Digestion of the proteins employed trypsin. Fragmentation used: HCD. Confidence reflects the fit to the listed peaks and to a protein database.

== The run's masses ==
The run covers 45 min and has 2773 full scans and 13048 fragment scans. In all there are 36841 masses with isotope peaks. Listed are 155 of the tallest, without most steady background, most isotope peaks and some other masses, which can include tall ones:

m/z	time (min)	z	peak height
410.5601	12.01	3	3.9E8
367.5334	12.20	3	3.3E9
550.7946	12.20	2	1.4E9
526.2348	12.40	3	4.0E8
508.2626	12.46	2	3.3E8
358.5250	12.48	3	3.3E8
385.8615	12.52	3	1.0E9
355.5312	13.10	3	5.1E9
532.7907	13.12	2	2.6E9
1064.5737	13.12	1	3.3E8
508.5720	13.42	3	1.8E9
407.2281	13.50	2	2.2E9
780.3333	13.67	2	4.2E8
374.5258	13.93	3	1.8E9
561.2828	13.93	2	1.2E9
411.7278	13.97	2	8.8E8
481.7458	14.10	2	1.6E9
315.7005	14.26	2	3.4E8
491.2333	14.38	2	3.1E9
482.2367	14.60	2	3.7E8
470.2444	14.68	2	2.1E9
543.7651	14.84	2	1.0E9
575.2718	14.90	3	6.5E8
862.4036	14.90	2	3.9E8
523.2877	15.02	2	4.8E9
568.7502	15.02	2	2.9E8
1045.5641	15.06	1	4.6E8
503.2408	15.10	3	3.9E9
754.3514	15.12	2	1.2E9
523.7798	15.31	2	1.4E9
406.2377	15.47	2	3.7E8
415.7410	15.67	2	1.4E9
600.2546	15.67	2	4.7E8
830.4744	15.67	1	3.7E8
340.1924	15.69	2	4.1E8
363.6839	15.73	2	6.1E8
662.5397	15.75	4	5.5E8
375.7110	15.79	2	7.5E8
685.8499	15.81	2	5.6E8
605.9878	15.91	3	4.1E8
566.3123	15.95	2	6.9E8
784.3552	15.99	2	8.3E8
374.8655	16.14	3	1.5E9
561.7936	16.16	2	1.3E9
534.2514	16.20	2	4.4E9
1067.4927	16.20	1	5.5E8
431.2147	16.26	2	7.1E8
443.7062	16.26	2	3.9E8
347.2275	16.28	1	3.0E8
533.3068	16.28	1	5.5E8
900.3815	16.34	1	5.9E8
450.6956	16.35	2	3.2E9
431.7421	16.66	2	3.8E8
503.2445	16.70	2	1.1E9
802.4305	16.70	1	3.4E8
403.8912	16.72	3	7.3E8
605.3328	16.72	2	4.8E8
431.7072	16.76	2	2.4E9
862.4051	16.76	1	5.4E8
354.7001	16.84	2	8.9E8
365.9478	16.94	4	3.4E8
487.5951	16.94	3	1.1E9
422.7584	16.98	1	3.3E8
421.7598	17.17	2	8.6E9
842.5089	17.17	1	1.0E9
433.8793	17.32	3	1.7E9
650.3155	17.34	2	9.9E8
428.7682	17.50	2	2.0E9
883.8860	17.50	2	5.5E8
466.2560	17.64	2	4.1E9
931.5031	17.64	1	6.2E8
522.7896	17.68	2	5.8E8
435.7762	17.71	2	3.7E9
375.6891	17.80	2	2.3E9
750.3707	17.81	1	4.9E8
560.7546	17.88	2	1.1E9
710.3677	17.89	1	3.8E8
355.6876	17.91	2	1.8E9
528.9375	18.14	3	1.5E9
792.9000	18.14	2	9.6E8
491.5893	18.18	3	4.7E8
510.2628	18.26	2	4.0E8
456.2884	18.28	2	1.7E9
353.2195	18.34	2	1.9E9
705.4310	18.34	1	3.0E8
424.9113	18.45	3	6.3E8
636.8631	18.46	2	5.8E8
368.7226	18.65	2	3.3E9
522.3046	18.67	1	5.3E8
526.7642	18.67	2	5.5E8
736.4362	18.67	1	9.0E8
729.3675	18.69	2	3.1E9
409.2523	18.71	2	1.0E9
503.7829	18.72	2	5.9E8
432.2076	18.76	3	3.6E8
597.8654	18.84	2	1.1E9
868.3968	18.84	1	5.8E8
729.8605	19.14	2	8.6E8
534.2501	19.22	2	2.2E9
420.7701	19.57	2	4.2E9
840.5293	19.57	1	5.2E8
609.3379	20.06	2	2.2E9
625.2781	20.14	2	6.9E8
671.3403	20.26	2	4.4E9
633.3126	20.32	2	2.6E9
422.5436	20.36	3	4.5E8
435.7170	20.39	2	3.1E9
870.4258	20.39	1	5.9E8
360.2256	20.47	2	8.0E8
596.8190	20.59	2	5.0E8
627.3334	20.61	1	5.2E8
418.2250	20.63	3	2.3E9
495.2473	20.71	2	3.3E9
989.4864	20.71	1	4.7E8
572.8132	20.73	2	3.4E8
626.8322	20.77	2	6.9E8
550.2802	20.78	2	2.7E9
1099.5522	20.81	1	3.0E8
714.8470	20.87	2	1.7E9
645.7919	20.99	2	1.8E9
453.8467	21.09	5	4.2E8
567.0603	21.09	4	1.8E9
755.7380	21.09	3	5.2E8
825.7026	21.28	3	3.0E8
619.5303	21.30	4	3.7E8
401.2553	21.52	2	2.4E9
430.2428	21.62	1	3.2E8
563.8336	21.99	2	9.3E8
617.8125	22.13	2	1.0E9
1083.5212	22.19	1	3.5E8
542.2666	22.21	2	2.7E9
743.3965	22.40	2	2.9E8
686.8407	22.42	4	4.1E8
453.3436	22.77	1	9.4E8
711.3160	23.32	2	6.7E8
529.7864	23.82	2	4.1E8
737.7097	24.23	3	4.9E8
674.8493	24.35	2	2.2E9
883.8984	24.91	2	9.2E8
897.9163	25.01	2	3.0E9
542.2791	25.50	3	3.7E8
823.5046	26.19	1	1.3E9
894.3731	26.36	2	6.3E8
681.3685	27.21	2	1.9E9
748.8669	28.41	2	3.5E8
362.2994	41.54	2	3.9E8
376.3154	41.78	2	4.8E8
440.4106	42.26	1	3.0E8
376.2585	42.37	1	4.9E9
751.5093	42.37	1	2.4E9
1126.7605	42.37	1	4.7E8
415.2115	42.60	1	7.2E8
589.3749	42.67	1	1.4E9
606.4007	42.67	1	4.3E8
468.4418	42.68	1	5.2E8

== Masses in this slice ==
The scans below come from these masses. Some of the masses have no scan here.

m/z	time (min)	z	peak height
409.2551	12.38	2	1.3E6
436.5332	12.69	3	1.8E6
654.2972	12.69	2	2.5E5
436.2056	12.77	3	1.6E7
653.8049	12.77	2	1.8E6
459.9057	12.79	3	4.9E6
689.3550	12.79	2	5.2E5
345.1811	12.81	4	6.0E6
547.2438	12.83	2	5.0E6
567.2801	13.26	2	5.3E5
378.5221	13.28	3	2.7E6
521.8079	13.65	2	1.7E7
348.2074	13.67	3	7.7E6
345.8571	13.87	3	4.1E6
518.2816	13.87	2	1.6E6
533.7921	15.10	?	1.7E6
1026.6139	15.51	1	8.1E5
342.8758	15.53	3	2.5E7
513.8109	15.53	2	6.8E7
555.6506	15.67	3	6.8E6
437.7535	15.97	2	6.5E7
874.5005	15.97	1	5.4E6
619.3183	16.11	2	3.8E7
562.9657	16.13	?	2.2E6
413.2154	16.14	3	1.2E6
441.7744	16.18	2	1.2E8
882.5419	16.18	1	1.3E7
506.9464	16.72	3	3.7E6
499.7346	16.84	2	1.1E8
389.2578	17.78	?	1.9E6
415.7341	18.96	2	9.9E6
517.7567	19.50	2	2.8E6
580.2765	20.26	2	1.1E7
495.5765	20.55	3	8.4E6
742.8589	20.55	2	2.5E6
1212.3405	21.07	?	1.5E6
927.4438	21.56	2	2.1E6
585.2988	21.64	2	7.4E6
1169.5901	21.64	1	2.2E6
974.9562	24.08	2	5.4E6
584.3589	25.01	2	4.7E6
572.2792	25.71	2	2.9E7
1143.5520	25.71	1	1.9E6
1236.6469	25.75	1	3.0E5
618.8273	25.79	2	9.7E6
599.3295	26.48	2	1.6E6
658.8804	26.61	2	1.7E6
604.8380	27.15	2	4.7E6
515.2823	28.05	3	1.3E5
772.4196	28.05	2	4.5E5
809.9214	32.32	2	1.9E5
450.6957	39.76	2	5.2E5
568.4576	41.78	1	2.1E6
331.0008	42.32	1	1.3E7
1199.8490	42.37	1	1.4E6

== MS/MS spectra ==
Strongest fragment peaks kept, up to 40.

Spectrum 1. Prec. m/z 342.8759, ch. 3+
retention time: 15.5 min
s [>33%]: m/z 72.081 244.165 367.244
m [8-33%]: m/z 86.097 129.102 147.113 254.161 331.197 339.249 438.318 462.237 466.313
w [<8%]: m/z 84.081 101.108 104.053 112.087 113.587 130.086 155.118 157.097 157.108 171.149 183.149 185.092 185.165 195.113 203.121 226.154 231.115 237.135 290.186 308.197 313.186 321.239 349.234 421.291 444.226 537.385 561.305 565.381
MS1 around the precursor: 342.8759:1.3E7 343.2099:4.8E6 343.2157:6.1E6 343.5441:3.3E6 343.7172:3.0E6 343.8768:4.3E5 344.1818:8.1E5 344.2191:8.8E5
Leading candidate: RPLVVMSPK, 99%
Fragment ions: 72.081 is Imm-V, 367.244 is b3, 244.165 is y2, 466.313 is b4, 438.318 is a4, 331.197 is y3, 254.161 is b2, 86.097 is Imm-L/I, 147.113 is y1, 129.102 is y1-H2O, 462.237 is y4, 339.249 is a3, 226.154 is y2-H2O, 561.305 is y5, 84.081 is Imm-K-NH3, 104.053 is Imm-M, 349.234 is b3-H2O, 444.226 is y4-H2O, 130.086 is y1-NH3, 203.121 is int. VM-CO, 157.097 is y3-H2O++, 185.092 is int. SP, 537.385 is a5, 565.381 is b5, 237.135 is b2-NH3, 101.108 is Imm-K, 112.087 is Imm-R-NH3, 231.115 is int. VM, 313.186 is y3-H2O

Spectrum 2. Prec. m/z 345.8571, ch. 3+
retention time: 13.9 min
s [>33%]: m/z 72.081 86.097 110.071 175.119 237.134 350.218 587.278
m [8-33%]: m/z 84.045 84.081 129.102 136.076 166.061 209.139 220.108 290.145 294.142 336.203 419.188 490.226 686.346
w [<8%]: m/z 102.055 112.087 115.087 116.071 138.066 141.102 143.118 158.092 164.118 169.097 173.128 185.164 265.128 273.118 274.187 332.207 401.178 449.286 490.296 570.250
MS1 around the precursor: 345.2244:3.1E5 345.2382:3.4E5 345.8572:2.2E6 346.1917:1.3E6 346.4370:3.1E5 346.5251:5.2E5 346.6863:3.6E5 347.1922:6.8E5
Leading candidate: IVHVPAEDR, 99%
Fragment ions: 86.097 is Imm-L/I, 237.134 is int. VH, 175.119 is y1, 72.081 is Imm-V, 587.278 is y5, 110.071 is Imm-H, 350.218 is b3, 290.145 is y2, 209.139 is int. VH-CO, 490.226 is y4, 419.188 is y3, 336.203 is int. VHV, 686.346 is y6, 294.142 is y5++, 84.045 is Imm-E-H2O, 449.286 is b4, 102.055 is Imm-E, 332.207 is b3-H2O, 158.092 is y1-NH3, 401.178 is y3-H2O, 112.087 is Imm-R-NH3, 273.118 is y2-NH3, 141.102 is int. PA-CO, 169.097 is int. PA, 185.164 is a2, 570.250 is y5-NH3

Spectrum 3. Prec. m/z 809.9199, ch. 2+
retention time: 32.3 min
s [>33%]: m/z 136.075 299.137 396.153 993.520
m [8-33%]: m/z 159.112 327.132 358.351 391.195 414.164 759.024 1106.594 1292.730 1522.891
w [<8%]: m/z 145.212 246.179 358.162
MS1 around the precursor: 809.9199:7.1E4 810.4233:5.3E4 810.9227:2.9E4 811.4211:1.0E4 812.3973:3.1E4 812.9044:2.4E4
Leading candidate: YYSVIYNLIDEVK, 90%
Fragment ions: 136.075 is Imm-Y, 299.137 is a2, 396.153 is b3-H2O, 993.520 is y8, 327.132 is b2, 1106.594 is y9, 391.195 is int. IYN, 414.164 is b3, 358.162 is int. IDE, 246.179 is y2

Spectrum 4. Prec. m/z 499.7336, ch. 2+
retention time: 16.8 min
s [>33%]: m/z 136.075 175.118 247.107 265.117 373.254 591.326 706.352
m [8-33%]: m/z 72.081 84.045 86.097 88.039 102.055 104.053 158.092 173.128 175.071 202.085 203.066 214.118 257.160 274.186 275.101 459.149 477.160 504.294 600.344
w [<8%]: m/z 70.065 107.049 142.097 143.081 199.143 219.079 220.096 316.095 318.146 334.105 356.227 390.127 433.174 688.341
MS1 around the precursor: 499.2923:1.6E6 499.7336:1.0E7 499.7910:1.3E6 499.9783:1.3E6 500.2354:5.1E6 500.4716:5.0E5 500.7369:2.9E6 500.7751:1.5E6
Leading candidate: EYDSMVVR, 99%
Fragment ions: 136.075 is Imm-Y, 175.118 is y1, 591.326 is y5, 265.117 is a2, 706.352 is y6, 373.254 is y3, 274.186 is y2, 504.294 is y4, 275.101 is b2-H2O, 72.081 is Imm-V, 257.160 is y2-NH3, 175.071 is int. DS-CO, 88.039 is Imm-D, 84.045 is Imm-E-H2O, 102.055 is a1, 104.053 is Imm-M, 477.160 is b4-H2O, 158.092 is y1-NH3, 203.066 is int. DS, 390.127 is b3-H2O, 334.105 is int. DSM, 316.095 is int. DSM-H2O, 688.341 is y6-H2O, 219.079 is int. SM, 356.227 is y3-NH3, 199.143 is int. VV, 318.146 is int. SMV, 433.174 is int. DSMV

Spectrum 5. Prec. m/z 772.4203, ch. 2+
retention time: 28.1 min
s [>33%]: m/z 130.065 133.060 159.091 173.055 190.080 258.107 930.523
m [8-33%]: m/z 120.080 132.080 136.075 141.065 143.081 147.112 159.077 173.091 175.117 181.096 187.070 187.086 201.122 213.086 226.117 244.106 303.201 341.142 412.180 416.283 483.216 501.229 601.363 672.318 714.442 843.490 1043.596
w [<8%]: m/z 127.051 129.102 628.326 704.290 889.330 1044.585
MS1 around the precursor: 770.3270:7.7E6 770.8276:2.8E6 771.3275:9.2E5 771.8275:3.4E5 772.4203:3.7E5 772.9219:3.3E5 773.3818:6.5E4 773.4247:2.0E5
Leading candidate: ADAATAISELNALGVK, 99%
Fragment ions: 930.523 is y9, 258.107 is b3, 1043.596 is y10, 412.180 is b5-H2O, 303.201 is y3, 187.070 is b2, 416.283 is y4, 147.112 is y1, 501.229 is b6, 159.077 is a2, 483.216 is b6-H2O, 843.490 is y8, 601.363 is y6, 714.442 is y7, 129.102 is y1-H2O

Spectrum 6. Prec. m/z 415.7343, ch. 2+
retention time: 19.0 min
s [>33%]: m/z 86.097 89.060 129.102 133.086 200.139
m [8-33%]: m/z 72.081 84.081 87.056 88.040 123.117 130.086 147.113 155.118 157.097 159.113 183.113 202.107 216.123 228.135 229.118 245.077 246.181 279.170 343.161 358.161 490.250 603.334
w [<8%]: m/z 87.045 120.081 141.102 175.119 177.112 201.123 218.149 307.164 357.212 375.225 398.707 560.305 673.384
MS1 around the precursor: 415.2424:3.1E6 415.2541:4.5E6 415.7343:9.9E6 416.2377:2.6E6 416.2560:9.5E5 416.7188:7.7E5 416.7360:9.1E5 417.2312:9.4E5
Leading candidate: NLIDEVK, 99%
Fragment ions: 86.097 is Imm-L/I, 129.102 is y1-H2O, 200.139 is a2, 147.113 is y1, 72.081 is Imm-V, 246.181 is y2, 490.250 is y4, 358.161 is int. IDE, 603.334 is y5, 130.086 is y1-NH3, 229.118 is int. ID, 88.040 is Imm-D, 87.056 is a1, 84.081 is Imm-K-NH3, 228.135 is b2, 245.077 is int. DE, 357.212 is y3-H2O, 201.123 is int. ID-CO, 375.225 is y3

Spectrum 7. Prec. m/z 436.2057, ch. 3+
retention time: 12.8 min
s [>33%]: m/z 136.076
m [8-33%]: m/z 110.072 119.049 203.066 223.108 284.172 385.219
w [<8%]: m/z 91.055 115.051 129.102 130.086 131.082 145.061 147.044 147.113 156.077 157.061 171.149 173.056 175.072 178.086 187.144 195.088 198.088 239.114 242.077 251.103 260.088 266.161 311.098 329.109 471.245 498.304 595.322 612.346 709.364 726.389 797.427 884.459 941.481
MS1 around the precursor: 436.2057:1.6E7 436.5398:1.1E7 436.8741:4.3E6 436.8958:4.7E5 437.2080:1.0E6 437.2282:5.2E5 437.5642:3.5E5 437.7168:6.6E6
Leading candidate: YSDGSANNLTHK, 99%
Fragment ions: 136.076 is Imm-Y, 223.108 is a2, 284.172 is y2, 385.219 is y3, 203.066 is int. SD, 110.072 is Imm-H, 239.114 is int. TH, 260.088 is int. SDG, 726.389 is y6, 266.161 is y2-H2O, 242.077 is int. SDG-H2O, 175.072 is int. SD-CO, 147.113 is y1, 797.427 is y7, 612.346 is y5, 498.304 is y4, 130.086 is y1-NH3, 145.061 is int. GS, 173.056 is int. DG, 129.102 is y1-H2O, 251.103 is b2, 709.364 is y6-NH3, 941.481 is y9, 471.245 is y9++, 884.459 is y8, 595.322 is y5-NH3

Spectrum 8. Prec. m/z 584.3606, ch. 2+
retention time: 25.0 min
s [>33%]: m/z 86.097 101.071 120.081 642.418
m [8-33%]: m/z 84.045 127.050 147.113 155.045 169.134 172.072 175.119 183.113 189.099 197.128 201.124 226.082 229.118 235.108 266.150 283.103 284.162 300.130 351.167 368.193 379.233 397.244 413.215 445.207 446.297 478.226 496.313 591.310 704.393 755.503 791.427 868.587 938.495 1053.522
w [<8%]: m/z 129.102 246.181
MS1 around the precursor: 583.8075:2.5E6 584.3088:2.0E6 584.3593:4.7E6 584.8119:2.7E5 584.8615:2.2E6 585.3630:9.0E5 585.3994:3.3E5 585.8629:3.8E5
Leading candidate: GNQLLPVSLVK, 99%
Fragment ions: 86.097 is Imm-L/I, 642.418 is y6, 101.071 is Imm-Q, 300.130 is b3, 755.503 is y7, 397.244 is int. LPVS, 283.103 is b3-NH3, 172.072 is b2, 201.124 is int. SL, 446.297 is y4, 284.162 is int. PVS, 84.045 is Imm-Q-NH3, 496.313 is int. PVSLV, 147.113 is y1, 197.128 is int. PV, 169.134 is int. PV-CO, 155.045 is b2-NH3, 266.150 is int. PVS-H2O, 413.215 is b4, 868.587 is y8, 183.113 is int. SL-H2O, 129.102 is y1-H2O, 246.181 is y2
Likely also present: IDFSLISSER [z=2] - 175.119 is y1, 229.118 is b2, 478.226 is y4, 591.310 is y5, 704.393 is y6, 791.427 is y7, 938.495 is y8, 1053.522 is y9

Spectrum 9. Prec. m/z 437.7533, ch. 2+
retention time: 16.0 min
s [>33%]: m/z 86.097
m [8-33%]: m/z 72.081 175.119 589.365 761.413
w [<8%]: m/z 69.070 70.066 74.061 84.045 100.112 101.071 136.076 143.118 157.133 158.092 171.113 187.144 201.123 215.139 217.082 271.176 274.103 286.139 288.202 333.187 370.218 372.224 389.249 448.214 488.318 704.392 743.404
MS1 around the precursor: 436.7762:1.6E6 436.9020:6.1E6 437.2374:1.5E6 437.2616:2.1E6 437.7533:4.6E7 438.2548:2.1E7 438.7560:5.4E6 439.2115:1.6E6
Leading candidate: IGDTVTIR, 99%
Fragment ions: 86.097 is Imm-L/I, 761.413 is y7, 589.365 is y5, 175.119 is y1, 72.081 is Imm-V, 171.113 is b2, 704.392 is y6, 389.249 is y3, 143.118 is a2, 488.318 is y4, 372.224 is y3-NH3, 274.103 is int. GDT, 743.404 is y7-H2O, 158.092 is y1-NH3, 215.139 is int. TI, 286.139 is b3, 271.176 is y2-NH3, 187.144 is int. TI-CO, 288.202 is y2, 217.082 is int. DT, 201.123 is int. TV, 74.061 is Imm-T

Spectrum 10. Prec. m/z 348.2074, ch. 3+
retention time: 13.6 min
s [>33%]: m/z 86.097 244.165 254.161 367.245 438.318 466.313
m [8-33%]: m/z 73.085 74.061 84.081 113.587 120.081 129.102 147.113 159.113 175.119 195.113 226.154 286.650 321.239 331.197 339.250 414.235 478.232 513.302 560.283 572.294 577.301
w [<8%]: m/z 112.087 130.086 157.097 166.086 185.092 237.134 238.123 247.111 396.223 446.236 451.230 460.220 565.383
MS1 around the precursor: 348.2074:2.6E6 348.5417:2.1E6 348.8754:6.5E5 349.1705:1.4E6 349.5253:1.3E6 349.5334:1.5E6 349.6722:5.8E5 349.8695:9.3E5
Relative to scan 1, this peptide measures about 15.99 Da heavier. Recurring here: scan 1's b2, b3, b4, b5, y1, y2 and y3. Shifted by that mass: scan 1's y4 to 478.232, y5 to 577.301.
Leading candidate: RPLVVM[Oxidation]SPK, 99%
Fragment ions: 367.245 is b3, 244.165 is y2, 466.313 is b4, 254.161 is b2, 438.318 is a4, 86.097 is Imm-L/I, 331.197 is y3, 478.232 is y4, 577.301 is y5, 513.302 is y5-CH4SO, 339.250 is a3, 147.113 is y1, 129.102 is y1-H2O, 175.119 is b3-H2O++, 84.081 is Imm-K-NH3, 414.235 is y4-CH4SO, 74.061 is y1++, 226.154 is y2-H2O, 157.097 is y3-H2O++, 130.086 is y1-NH3, 112.087 is Imm-R-NH3, 185.092 is int. SP, 247.111 is int. VM[Oxidation], 565.383 is b5, 237.134 is b2-NH3, 460.220 is y4-H2O

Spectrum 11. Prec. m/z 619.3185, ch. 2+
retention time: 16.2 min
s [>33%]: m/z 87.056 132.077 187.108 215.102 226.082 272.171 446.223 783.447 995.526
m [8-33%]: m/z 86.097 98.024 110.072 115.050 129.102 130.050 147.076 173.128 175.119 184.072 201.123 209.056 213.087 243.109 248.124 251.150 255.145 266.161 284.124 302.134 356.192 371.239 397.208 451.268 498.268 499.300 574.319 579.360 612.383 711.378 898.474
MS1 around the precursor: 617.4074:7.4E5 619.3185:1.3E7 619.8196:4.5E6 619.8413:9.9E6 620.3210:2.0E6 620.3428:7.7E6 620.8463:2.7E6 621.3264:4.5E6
Leading candidate: NQPDGNLQVPR, 99%
Fragment ions: 995.526 is y9, 783.447 is y7, 87.056 is a1, 226.082 is b2-NH3, 272.171 is y2, 243.109 is b2, 86.097 is Imm-L/I, 898.474 is y8, 499.300 is y4, 371.239 is y3, 356.192 is int. NLQ, 612.383 is y5, 175.119 is y1, 498.268 is y9++, 255.145 is y2-NH3

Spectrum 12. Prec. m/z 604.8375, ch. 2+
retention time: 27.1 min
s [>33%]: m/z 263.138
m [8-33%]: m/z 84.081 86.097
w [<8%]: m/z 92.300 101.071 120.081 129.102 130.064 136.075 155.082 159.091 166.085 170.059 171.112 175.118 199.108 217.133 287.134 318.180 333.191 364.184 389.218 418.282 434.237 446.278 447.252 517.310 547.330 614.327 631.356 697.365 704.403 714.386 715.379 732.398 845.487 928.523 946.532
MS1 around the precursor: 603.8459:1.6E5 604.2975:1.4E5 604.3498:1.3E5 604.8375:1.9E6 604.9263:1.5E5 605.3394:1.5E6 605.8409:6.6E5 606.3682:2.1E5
Leading candidate: KGFIANTLTPF, 99%
Fragment ions: 263.138 is y2, 86.097 is Imm-L/I, 84.081 is Imm-K-NH3, 732.398 is b7, 364.184 is y3, 446.278 is b4, 946.532 is b9, 120.081 is Imm-F, 845.487 is b8, 928.523 is b9-H2O, 517.310 is b5, 199.108 is int. TP, 714.386 is b7-H2O, 631.356 is b6, 418.282 is a4, 171.112 is int. TP-CO, 389.218 is int. GFIA, 614.327 is b6-NH3, 166.085 is y1, 715.379 is b7-NH3, 333.191 is b3, 287.134 is int. ANT, 704.403 is a7, 318.180 is int. GFI

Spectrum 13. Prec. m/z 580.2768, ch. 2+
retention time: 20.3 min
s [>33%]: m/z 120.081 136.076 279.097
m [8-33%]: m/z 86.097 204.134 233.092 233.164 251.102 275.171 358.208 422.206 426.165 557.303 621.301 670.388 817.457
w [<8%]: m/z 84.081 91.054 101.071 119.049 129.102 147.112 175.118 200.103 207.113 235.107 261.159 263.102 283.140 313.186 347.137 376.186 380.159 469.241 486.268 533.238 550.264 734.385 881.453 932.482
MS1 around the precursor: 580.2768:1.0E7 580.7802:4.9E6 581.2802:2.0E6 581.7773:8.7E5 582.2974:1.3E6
Leading candidate: YDFLAQM[Oxidation]AGK, 99%
Fragment ions: 136.076 is Imm-Y, 120.081 is Imm-F, 279.097 is b2, 251.102 is a2, 557.303 is y6-CH4SO, 621.301 is y6, 86.097 is Imm-L/I, 233.164 is int. FL-CO, 358.208 is y4-CH4SO, 670.388 is y7-CH4SO, 275.171 is y3, 422.206 is y4, 204.134 is y2, 817.457 is y8-CH4SO, 426.165 is b3, 734.385 is y7, 129.102 is y1-H2O, 347.137 is int. AQM[Oxidation], 263.102 is int. DF, 200.103 is int. AQ, 261.159 is int. FL, 235.107 is int. DF-CO, 550.264 is y5, 533.238 is y5-NH3, 486.268 is y5-CH4SO, 101.071 is Imm-Q, 932.482 is y9-CH4SO, 376.186 is int. DFL, 84.081 is Imm-K-NH3, 881.453 is y8, 147.112 is y1, 313.186 is int. LAQ

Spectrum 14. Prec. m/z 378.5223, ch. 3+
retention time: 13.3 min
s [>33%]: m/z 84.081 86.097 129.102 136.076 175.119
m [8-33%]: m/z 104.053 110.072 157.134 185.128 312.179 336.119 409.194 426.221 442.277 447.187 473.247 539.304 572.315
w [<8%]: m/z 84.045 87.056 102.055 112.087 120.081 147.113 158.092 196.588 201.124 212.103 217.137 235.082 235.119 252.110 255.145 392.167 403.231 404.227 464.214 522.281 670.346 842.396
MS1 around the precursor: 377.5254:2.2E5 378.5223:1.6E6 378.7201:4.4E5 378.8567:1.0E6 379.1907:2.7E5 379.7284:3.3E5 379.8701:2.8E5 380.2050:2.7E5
Leading candidate: KYGDMINHR, 99%
Fragment ions: 84.081 is Imm-K-NH3, 86.097 is Imm-L/I, 136.076 is Imm-Y, 175.119 is y1, 426.221 is y3, 104.053 is Imm-M, 110.072 is Imm-H, 336.119 is int. YGD, 409.194 is y3-NH3, 312.179 is y2, 447.187 is b4-NH3, 539.304 is y4, 464.214 is b4, 842.396 is y7, 87.056 is Imm-N, 158.092 is y1-NH3, 112.087 is Imm-R-NH3, 670.346 is y5, 252.110 is int. NH, 522.281 is y4-NH3

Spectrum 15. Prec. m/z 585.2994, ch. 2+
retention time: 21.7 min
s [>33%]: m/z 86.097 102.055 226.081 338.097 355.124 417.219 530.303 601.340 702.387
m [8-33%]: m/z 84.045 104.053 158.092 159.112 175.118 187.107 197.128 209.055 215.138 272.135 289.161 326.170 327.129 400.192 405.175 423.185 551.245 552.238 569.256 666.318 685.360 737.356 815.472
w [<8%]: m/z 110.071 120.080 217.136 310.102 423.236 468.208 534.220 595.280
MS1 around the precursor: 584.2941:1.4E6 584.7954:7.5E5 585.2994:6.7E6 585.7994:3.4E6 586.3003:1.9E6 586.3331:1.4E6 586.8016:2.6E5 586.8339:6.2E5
Leading candidate: [Gln->pyro-Glu]-QNELTALQNR, 99%
Fragment ions: 702.387 is y6, 601.340 is y5, 86.097 is Imm-L/I, 355.124 is b3, 530.303 is y4, 102.055 is Imm-E, 417.219 is y3, 226.081 is b2, 338.097 is b3-NH3, 175.118 is y1, 551.245 is b5-H2O, 327.129 is a3, 84.045 is a1, 289.161 is y2, 815.472 is y7, 272.135 is y2-NH3, 400.192 is y3-NH3, 209.055 is b2-NH3, 215.138 is int. LT, 569.256 is b5, 685.360 is y6-NH3, 197.128 is int. LT-H2O, 158.092 is y1-NH3, 468.208 is b4
Likely also present: SVMLAAGDTFR [z=2] - 187.107 is b2, 423.236 is y3, 595.280 is y5, 666.318 is y6, 737.356 is y7

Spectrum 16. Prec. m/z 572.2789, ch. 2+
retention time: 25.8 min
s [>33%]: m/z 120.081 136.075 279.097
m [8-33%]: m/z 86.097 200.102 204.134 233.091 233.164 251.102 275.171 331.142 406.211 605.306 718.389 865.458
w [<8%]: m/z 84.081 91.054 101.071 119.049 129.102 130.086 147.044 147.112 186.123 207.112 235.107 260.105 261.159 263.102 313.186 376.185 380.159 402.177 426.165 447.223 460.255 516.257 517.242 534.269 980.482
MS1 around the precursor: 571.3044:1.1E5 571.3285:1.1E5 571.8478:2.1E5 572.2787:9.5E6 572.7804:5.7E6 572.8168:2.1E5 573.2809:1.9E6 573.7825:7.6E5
Relative to scan 13, this peptide measures about 16.00 Da lighter. Recurring here: scan 13's b2, b3, y1, y2 and y3. Shifted by that mass: scan 13's y4 to 406.211, y5 to 534.269, y6 to 605.306, y7 to 718.389, y8 to 865.458.
Leading candidate: YDFLAQMAGK, 99%
Fragment ions: 136.075 is Imm-Y, 120.081 is Imm-F, 279.097 is b2, 605.306 is y6, 251.102 is a2, 275.171 is y3, 406.211 is y4, 204.134 is y2, 86.097 is Imm-L/I, 200.102 is int. AQ, 233.164 is int. FL-CO, 718.389 is y7, 331.142 is int. AQM, 865.458 is y8, 129.102 is y1-H2O, 313.186 is int. LAQ, 517.242 is y5-NH3, 261.159 is int. FL, 534.269 is y5, 147.112 is y1, 426.165 is b3, 263.102 is int. DF, 101.071 is Imm-Q, 84.081 is Imm-K-NH3, 186.123 is y2-H2O, 376.185 is int. DFL, 235.107 is int. DF-CO, 980.482 is y9, 402.177 is int. AQMA, 260.105 is int. QM, 447.223 is int. DFLA, 130.086 is y1-NH3, 460.255 is int. FLAQ

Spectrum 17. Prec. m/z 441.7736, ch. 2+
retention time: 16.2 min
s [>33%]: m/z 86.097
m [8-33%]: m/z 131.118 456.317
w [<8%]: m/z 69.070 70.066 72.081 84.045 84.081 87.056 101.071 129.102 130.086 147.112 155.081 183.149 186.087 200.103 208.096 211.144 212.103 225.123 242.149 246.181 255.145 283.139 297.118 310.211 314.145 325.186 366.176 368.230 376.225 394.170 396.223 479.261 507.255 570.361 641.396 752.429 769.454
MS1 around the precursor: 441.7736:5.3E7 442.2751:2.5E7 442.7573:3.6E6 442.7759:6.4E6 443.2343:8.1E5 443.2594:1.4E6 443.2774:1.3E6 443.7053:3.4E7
Leading candidate: IQANPLVK, 99%
Fragment ions: 86.097 is Imm-L/I, 456.317 is y4, 211.144 is int. PL, 246.181 is y2, 70.066 is Imm-P, 641.396 is y6, 147.112 is y1, 242.149 is b2, 283.139 is int. ANP, 396.223 is int. ANPL, 310.211 is int. PLV, 183.149 is int. PL-CO, 129.102 is y1-H2O, 225.123 is b2-NH3, 186.087 is int. AN, 752.429 is y7-NH3, 130.086 is y1-NH3, 84.081 is Imm-K-NH3, 507.255 is b5-NH3, 72.081 is Imm-V, 769.454 is y7, 325.186 is int. NPL, 314.145 is int. QAN, 200.103 is int. QA, 84.045 is Imm-Q-NH3, 101.071 is Imm-Q, 570.361 is y5, 212.103 is int. NP, 87.056 is Imm-N

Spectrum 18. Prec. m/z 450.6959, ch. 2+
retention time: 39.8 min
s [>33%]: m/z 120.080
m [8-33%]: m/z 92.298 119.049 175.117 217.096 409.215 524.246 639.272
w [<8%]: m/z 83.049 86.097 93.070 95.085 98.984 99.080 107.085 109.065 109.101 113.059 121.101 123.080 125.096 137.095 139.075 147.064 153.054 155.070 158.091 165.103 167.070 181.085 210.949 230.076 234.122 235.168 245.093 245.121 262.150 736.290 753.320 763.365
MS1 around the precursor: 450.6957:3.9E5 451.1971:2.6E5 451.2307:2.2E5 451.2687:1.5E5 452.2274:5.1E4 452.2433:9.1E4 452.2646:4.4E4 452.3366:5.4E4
Leading candidate: FNDDFSR, 99%
Fragment ions: 120.080 is Imm-F, 409.215 is y3, 524.246 is y4, 639.272 is y5, 175.117 is y1, 753.320 is y6, 736.290 is y6-NH3, 262.150 is y2, 245.093 is b2-NH3, 230.076 is int. ND, 158.091 is y1-NH3, 234.122 is a2, 245.121 is y2-NH3

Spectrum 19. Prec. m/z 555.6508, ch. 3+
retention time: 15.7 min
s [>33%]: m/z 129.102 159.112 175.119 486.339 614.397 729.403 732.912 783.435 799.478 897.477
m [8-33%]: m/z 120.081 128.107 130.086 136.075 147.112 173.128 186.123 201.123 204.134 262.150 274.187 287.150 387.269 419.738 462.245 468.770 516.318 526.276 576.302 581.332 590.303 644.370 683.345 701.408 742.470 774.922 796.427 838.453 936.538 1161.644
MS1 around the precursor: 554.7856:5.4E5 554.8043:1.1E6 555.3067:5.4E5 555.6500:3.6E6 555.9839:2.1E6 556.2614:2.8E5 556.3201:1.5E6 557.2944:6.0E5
Leading candidate: VTFRPQHGQQVLVR, 99%
Fragment ions: 783.435 is y13++, 175.119 is y1, 799.478 is y7, 732.912 is y12++, 729.403 is b6, 614.397 is y5, 486.339 is y4, 701.408 is a6, 173.128 is a2, 590.303 is b10++, 274.187 is y2, 774.922 is y13-NH3++, 387.269 is y3, 1161.644 is y10, 936.538 is y8, 120.081 is Imm-F, 526.276 is b9++, 201.123 is b2, 462.245 is b8++, 468.770 is y8++, 581.332 is y10++

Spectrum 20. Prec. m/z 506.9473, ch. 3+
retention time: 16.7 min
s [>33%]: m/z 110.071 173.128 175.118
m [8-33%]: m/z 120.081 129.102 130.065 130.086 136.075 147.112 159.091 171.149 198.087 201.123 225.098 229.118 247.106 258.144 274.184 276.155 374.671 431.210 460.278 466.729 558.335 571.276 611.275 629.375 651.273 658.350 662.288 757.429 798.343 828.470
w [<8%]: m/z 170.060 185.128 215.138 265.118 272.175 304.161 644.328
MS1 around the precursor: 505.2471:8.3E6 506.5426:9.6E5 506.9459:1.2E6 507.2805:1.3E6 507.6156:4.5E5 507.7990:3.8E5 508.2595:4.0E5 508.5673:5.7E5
Leading candidate: VVHSSAIDHLAIEK, 60% or something else, 40%
Fragment ions: 110.071 is Imm-H, 129.102 is y1-H2O, 130.086 is y1-NH3, 171.149 is a2, 147.112 is y1, 258.144 is y2-H2O, 460.278 is y4, 276.155 is y2
Likely also present: WAQAAALQR [z=2] - 175.118 is y1, 558.335 is y5, 629.375 is y6, 757.429 is y7, 828.470 is y8

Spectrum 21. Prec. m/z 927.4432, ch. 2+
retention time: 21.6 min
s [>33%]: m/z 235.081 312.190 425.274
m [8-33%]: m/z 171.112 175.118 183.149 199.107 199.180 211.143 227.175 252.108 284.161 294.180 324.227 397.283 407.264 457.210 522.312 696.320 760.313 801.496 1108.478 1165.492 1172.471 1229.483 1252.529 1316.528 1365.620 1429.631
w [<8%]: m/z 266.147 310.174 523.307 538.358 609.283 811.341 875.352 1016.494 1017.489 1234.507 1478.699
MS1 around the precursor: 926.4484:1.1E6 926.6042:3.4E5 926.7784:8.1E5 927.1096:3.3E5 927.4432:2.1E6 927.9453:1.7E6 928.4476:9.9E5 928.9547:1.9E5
Leading candidate: TPLIISGPAEDSSEM[Oxidation]YK, 99%
Fragment ions: 312.190 is b3, 425.274 is b4, 1252.529 is y12-CH4SO, 199.107 is b2, 211.143 is int. PL, 1365.620 is y13-CH4SO, 324.227 is int. PLI, 696.320 is y6-CH4SO, 397.283 is a4, 1165.492 is y11-CH4SO, 1316.528 is y12, 171.112 is a2, 1229.483 is y11, 760.313 is y6, 183.149 is int. PL-CO, 1108.478 is y10-CH4SO, 294.180 is b3-H2O, 1172.471 is y10, 457.210 is y3, 199.180 is int. LI-CO, 227.175 is int. LI, 407.264 is b4-H2O, 310.174 is y2, 538.358 is b5, 1478.699 is y14-CH4SO, 609.283 is y5-CH4SO, 875.352 is y7, 811.341 is y7-CH4SO

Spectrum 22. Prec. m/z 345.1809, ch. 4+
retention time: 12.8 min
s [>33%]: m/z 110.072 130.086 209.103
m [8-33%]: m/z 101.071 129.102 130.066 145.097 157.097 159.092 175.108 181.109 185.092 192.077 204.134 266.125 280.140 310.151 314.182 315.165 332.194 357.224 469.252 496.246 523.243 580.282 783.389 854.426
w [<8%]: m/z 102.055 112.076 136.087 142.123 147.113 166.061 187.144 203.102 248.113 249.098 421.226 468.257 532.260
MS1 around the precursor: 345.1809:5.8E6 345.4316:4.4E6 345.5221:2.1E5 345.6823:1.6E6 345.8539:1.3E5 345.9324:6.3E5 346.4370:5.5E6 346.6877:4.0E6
Leading candidate: ITTAHAWQHQGK, 99%
Fragment ions: 110.072 is Imm-H, 209.103 is int. AH, 130.086 is y1-NH3, 129.102 is y1-H2O, 469.252 is y4, 181.109 is int. AH-CO, 266.125 is int. QH, 175.108 is int. TT-CO, 854.426 is y7, 315.165 is y3-NH3, 314.182 is y3-H2O, 101.071 is Imm-Q, 496.246 is y8++, 204.134 is y2, 310.151 is int. TAH, 159.092 is Imm-W, 783.389 is y6, 185.092 is int. TT-H2O, 332.194 is y3, 580.282 is y5-NH3, 280.140 is int. AHA, 523.243 is int. HAWQ, 147.113 is y1, 187.144 is a2, 203.102 is int. TT

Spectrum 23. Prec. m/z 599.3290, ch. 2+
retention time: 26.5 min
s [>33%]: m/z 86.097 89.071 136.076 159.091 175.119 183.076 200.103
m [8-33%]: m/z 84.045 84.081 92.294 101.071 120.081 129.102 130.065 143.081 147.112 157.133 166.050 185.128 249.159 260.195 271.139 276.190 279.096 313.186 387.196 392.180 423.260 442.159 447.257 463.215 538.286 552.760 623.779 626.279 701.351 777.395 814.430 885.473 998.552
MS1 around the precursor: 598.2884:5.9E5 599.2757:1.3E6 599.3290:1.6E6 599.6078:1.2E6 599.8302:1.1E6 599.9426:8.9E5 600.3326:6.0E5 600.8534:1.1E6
Leading candidate: AQLAIYDYIK, 99%
Fragment ions: 86.097 is Imm-L/I, 200.103 is b2, 183.076 is b2-NH3, 136.076 is Imm-Y, 101.071 is Imm-Q, 701.351 is y5, 392.180 is int. IYD, 147.112 is y1, 442.159 is int. YDY, 885.473 is y7, 185.128 is int. LA, 84.081 is Imm-K-NH3, 463.215 is int. AIYD, 279.096 is int. YD, 423.260 is y3, 814.430 is y6, 84.045 is Imm-Q-NH3, 260.195 is y2, 998.552 is y8, 313.186 is b3, 538.286 is y4, 129.102 is y1-H2O, 157.133 is int. LA-CO

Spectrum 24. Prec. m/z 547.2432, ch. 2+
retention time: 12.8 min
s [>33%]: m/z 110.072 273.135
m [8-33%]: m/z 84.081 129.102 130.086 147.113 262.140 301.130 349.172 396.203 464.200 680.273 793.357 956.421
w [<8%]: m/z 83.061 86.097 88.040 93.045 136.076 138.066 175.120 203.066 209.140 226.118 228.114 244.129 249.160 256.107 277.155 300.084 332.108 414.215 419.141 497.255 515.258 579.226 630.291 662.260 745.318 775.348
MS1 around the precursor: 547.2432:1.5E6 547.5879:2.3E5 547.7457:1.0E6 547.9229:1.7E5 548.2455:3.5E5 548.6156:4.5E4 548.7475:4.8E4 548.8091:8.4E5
Leading candidate: HYLTDDSDK, 99%
Fragment ions: 110.072 is Imm-H, 273.135 is a2, 301.130 is b2, 84.081 is Imm-K-NH3, 129.102 is y1-H2O, 147.113 is y1, 349.172 is y3, 793.357 is y7, 130.086 is y1-NH3, 396.203 is b3-H2O, 262.140 is y2, 464.200 is y4, 680.273 is y6, 956.421 is y8, 136.076 is Imm-Y, 249.160 is int. YL-CO, 88.040 is Imm-D, 579.226 is y5, 630.291 is b5, 86.097 is Imm-L/I, 332.108 is int. TDD, 277.155 is int. YL, 745.318 is b6, 414.215 is b3, 244.129 is y2-H2O, 775.348 is y7-H2O, 497.255 is b4-H2O, 203.066 is int. DS, 662.260 is y6-H2O, 515.258 is b4, 419.141 is int. TDDS

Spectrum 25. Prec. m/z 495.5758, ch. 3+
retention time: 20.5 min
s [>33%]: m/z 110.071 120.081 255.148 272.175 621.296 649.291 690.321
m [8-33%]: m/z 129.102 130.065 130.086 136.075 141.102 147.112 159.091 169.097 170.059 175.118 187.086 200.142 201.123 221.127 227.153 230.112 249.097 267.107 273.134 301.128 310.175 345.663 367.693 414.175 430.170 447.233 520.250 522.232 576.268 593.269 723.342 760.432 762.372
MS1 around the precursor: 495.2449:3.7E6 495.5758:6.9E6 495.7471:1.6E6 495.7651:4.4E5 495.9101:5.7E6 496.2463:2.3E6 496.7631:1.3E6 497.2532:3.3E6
Leading candidate: TFRDELFEHYK, 99%
Fragment ions: 120.081 is Imm-F, 110.071 is Imm-H, 649.291 is b5, 621.296 is a5, 414.175 is int. FEH, 310.175 is y2, 520.250 is b4, 447.233 is y3, 762.372 is b6, 723.342 is y5, 221.127 is a2, 129.102 is y1-H2O, 147.112 is y1, 136.075 is Imm-Y, 130.086 is y1-NH3, 430.170 is int. EHY

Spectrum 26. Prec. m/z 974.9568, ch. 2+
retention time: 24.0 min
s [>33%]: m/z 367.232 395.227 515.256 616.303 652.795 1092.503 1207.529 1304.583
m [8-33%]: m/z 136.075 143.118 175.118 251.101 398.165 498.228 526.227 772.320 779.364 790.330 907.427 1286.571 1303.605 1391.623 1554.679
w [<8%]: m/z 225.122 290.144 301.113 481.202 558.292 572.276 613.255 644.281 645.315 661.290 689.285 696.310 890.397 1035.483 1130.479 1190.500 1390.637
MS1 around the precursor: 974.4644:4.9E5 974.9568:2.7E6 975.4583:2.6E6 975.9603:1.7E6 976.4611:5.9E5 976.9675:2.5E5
Leading candidate: none found

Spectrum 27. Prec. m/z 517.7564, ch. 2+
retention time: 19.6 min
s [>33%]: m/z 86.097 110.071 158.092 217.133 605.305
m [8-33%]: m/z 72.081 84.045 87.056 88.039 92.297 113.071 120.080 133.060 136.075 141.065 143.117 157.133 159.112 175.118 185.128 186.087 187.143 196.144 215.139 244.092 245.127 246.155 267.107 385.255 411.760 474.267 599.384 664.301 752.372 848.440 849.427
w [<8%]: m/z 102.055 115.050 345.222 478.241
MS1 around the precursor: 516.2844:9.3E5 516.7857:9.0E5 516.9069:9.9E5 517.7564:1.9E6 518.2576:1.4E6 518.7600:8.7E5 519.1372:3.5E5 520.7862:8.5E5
Leading candidate: NAPFMVEAR, 99%
Fragment ions: 158.092 is a2, 605.305 is y5, 72.081 is Imm-V, 175.118 is y1, 752.372 is y6, 849.427 is y7, 246.155 is y2, 120.080 is Imm-F, 84.045 is Imm-E-H2O, 474.267 is y4, 186.087 is b2, 87.056 is a1, 102.055 is Imm-E

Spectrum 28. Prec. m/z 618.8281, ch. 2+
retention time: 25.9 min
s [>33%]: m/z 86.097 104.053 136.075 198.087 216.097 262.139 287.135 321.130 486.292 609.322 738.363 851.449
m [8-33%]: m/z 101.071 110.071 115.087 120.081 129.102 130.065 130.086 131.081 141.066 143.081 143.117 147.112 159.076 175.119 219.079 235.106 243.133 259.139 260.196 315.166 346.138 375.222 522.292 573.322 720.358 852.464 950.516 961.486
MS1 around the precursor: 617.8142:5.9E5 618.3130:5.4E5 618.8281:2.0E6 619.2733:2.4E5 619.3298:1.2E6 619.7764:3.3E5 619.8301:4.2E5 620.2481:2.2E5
Leading candidate: ASGAVIESFLDK, 99%
Fragment ions: 86.097 is Imm-L/I, 198.087 is b3-H2O, 216.097 is b3, 851.449 is y7, 287.135 is b4, 738.363 is y6, 609.322 is y5, 262.139 is y2, 259.139 is a4, 129.102 is y1-H2O, 375.222 is y3, 120.081 is Imm-F, 131.081 is a2, 950.516 is y8, 159.076 is b2, 147.112 is y1, 720.358 is y6-H2O, 141.066 is b2-H2O, 522.292 is y4, 235.106 is int. SF, 243.133 is int. IE, 315.166 is int. SGAV, 130.086 is y1-NH3

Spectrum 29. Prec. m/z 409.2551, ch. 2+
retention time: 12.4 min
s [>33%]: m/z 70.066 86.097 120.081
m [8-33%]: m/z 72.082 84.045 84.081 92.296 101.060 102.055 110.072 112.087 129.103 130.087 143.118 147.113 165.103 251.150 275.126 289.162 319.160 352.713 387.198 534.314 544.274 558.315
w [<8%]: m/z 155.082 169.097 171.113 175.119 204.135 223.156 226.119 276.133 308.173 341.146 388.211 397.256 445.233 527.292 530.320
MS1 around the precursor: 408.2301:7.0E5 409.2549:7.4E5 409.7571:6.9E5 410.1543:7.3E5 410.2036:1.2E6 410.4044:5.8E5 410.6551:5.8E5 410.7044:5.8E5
Leading candidate: LGIHHIK, 99%
Fragment ions: 86.097 is Imm-L/I, 110.072 is Imm-H, 84.081 is Imm-K-NH3, 129.103 is y1-H2O, 147.113 is y1, 130.087 is y1-NH3, 534.314 is y4, 143.118 is a2, 558.315 is b5, 352.713 is y6++, 445.233 is int. GIHH, 397.256 is y3, 388.211 is int. IHH, 308.173 is int. GIH, 171.113 is b2, 530.320 is a5

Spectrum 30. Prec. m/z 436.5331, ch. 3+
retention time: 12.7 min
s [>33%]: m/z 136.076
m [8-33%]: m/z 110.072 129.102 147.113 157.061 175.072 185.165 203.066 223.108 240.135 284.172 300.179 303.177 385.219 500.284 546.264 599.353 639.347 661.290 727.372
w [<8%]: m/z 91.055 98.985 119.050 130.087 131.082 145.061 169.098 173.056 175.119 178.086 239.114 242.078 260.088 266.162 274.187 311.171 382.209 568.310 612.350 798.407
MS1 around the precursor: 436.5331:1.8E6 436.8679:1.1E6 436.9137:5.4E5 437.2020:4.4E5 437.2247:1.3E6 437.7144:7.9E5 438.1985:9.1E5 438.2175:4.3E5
Against scan 7, the neutral mass is about 0.98 Da heavier. Shared peaks include that scan's y1, y2, y3 and y5. Shifted by that mass: that scan's y6 to 727.372, y7 to 798.407.
Leading candidate: YSDGSAN[Deamidated]NLTHK, 90% or YSDGSANN[Deamidated]LTHK, 10%
These differ only in where the modification sits.
Fragment ions (best match): 136.076 is Imm-Y, 110.072 is Imm-H, 203.066 is int. SD, 129.102 is y1-H2O, 727.372 is y6, 284.172 is y2, 223.108 is a2, 175.072 is int. SD-CO, 147.113 is y1, 385.219 is y3, 130.087 is y1-NH3, 242.078 is int. SDG-H2O, 260.088 is int. SDG, 239.114 is int. TH, 612.350 is y5, 798.407 is y7, 173.056 is int. DG, 145.061 is int. GS, 266.162 is y2-H2O

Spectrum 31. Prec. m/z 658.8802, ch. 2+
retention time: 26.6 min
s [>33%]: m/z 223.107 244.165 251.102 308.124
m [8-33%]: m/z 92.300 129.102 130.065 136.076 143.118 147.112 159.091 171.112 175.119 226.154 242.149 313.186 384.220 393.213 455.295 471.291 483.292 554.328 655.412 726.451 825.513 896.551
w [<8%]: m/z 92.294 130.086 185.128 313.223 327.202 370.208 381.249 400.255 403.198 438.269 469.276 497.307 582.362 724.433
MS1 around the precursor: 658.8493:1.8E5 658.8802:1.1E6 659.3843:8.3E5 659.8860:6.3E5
Leading candidate: SYGLAVAALAGVPK, 99%
Fragment ions: 223.107 is a2, 308.124 is b3, 244.165 is y2, 251.102 is b2, 136.076 is Imm-Y, 726.451 is y8, 242.149 is int. GLA, 896.551 is y10, 313.186 is int. AVAA, 143.118 is int. GL-CO, 171.112 is int. GL, 147.112 is y1, 226.154 is y2-H2O, 129.102 is y1-H2O, 655.412 is y7, 825.513 is y9, 471.291 is y5, 185.128 is int. LA, 130.086 is y1-NH3, 400.255 is y4, 327.202 is int. AALA, 403.198 is b4-H2O

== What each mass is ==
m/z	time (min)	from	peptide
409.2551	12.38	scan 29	LGIHHIK
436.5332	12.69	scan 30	YSDGSAN[Deamidated]NLTHK (site uncertain)
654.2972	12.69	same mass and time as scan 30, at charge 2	YSDGSAN[Deamidated]NLTHK (site uncertain)
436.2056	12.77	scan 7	YSDGSANNLTHK
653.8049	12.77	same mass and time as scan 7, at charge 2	YSDGSANNLTHK
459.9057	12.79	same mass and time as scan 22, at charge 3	ITTAHAWQHQGK
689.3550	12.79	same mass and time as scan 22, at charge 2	ITTAHAWQHQGK
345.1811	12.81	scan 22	ITTAHAWQHQGK
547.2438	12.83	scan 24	HYLTDDSDK
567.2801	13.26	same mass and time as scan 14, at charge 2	KYGDMINHR
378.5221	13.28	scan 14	KYGDMINHR
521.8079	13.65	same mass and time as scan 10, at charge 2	RPLVVM[Oxidation]SPK
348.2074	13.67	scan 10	RPLVVM[Oxidation]SPK
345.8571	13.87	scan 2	IVHVPAEDR
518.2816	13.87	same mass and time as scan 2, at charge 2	IVHVPAEDR
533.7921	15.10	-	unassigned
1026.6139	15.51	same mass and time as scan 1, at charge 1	RPLVVMSPK
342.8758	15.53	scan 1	RPLVVMSPK
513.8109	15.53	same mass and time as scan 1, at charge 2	RPLVVMSPK
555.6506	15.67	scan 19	VTFRPQHGQQVLVR
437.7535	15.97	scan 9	IGDTVTIR
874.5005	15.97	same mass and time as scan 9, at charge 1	IGDTVTIR
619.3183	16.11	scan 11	NQPDGNLQVPR
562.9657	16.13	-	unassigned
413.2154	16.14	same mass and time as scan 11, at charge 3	NQPDGNLQVPR
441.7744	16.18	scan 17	IQANPLVK
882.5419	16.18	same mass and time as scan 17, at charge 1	IQANPLVK
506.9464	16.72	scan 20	VVHSSAIDHLAIEK (uncertain)
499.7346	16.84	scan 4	EYDSMVVR
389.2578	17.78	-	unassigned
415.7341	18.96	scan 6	NLIDEVK
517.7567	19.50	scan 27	NAPFMVEAR
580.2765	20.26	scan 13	YDFLAQM[Oxidation]AGK
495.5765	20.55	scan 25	TFRDELFEHYK
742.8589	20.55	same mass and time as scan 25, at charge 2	TFRDELFEHYK
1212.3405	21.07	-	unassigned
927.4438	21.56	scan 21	TPLIISGPAEDSSEM[Oxidation]YK
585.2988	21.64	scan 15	[Gln->pyro-Glu]-QNELTALQNR
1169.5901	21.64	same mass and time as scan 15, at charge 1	[Gln->pyro-Glu]-QNELTALQNR
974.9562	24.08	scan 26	unassigned
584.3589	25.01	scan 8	GNQLLPVSLVK
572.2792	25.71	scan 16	YDFLAQMAGK
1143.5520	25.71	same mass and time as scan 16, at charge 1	YDFLAQMAGK
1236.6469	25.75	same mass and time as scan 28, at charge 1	ASGAVIESFLDK
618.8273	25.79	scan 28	ASGAVIESFLDK
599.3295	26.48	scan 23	AQLAIYDYIK
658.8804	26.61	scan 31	SYGLAVAALAGVPK
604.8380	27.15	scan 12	KGFIANTLTPF
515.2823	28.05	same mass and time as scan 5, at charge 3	ADAATAISELNALGVK
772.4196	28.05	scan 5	ADAATAISELNALGVK
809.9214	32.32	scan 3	YYSVIYNLIDEVK
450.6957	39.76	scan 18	FNDDFSR
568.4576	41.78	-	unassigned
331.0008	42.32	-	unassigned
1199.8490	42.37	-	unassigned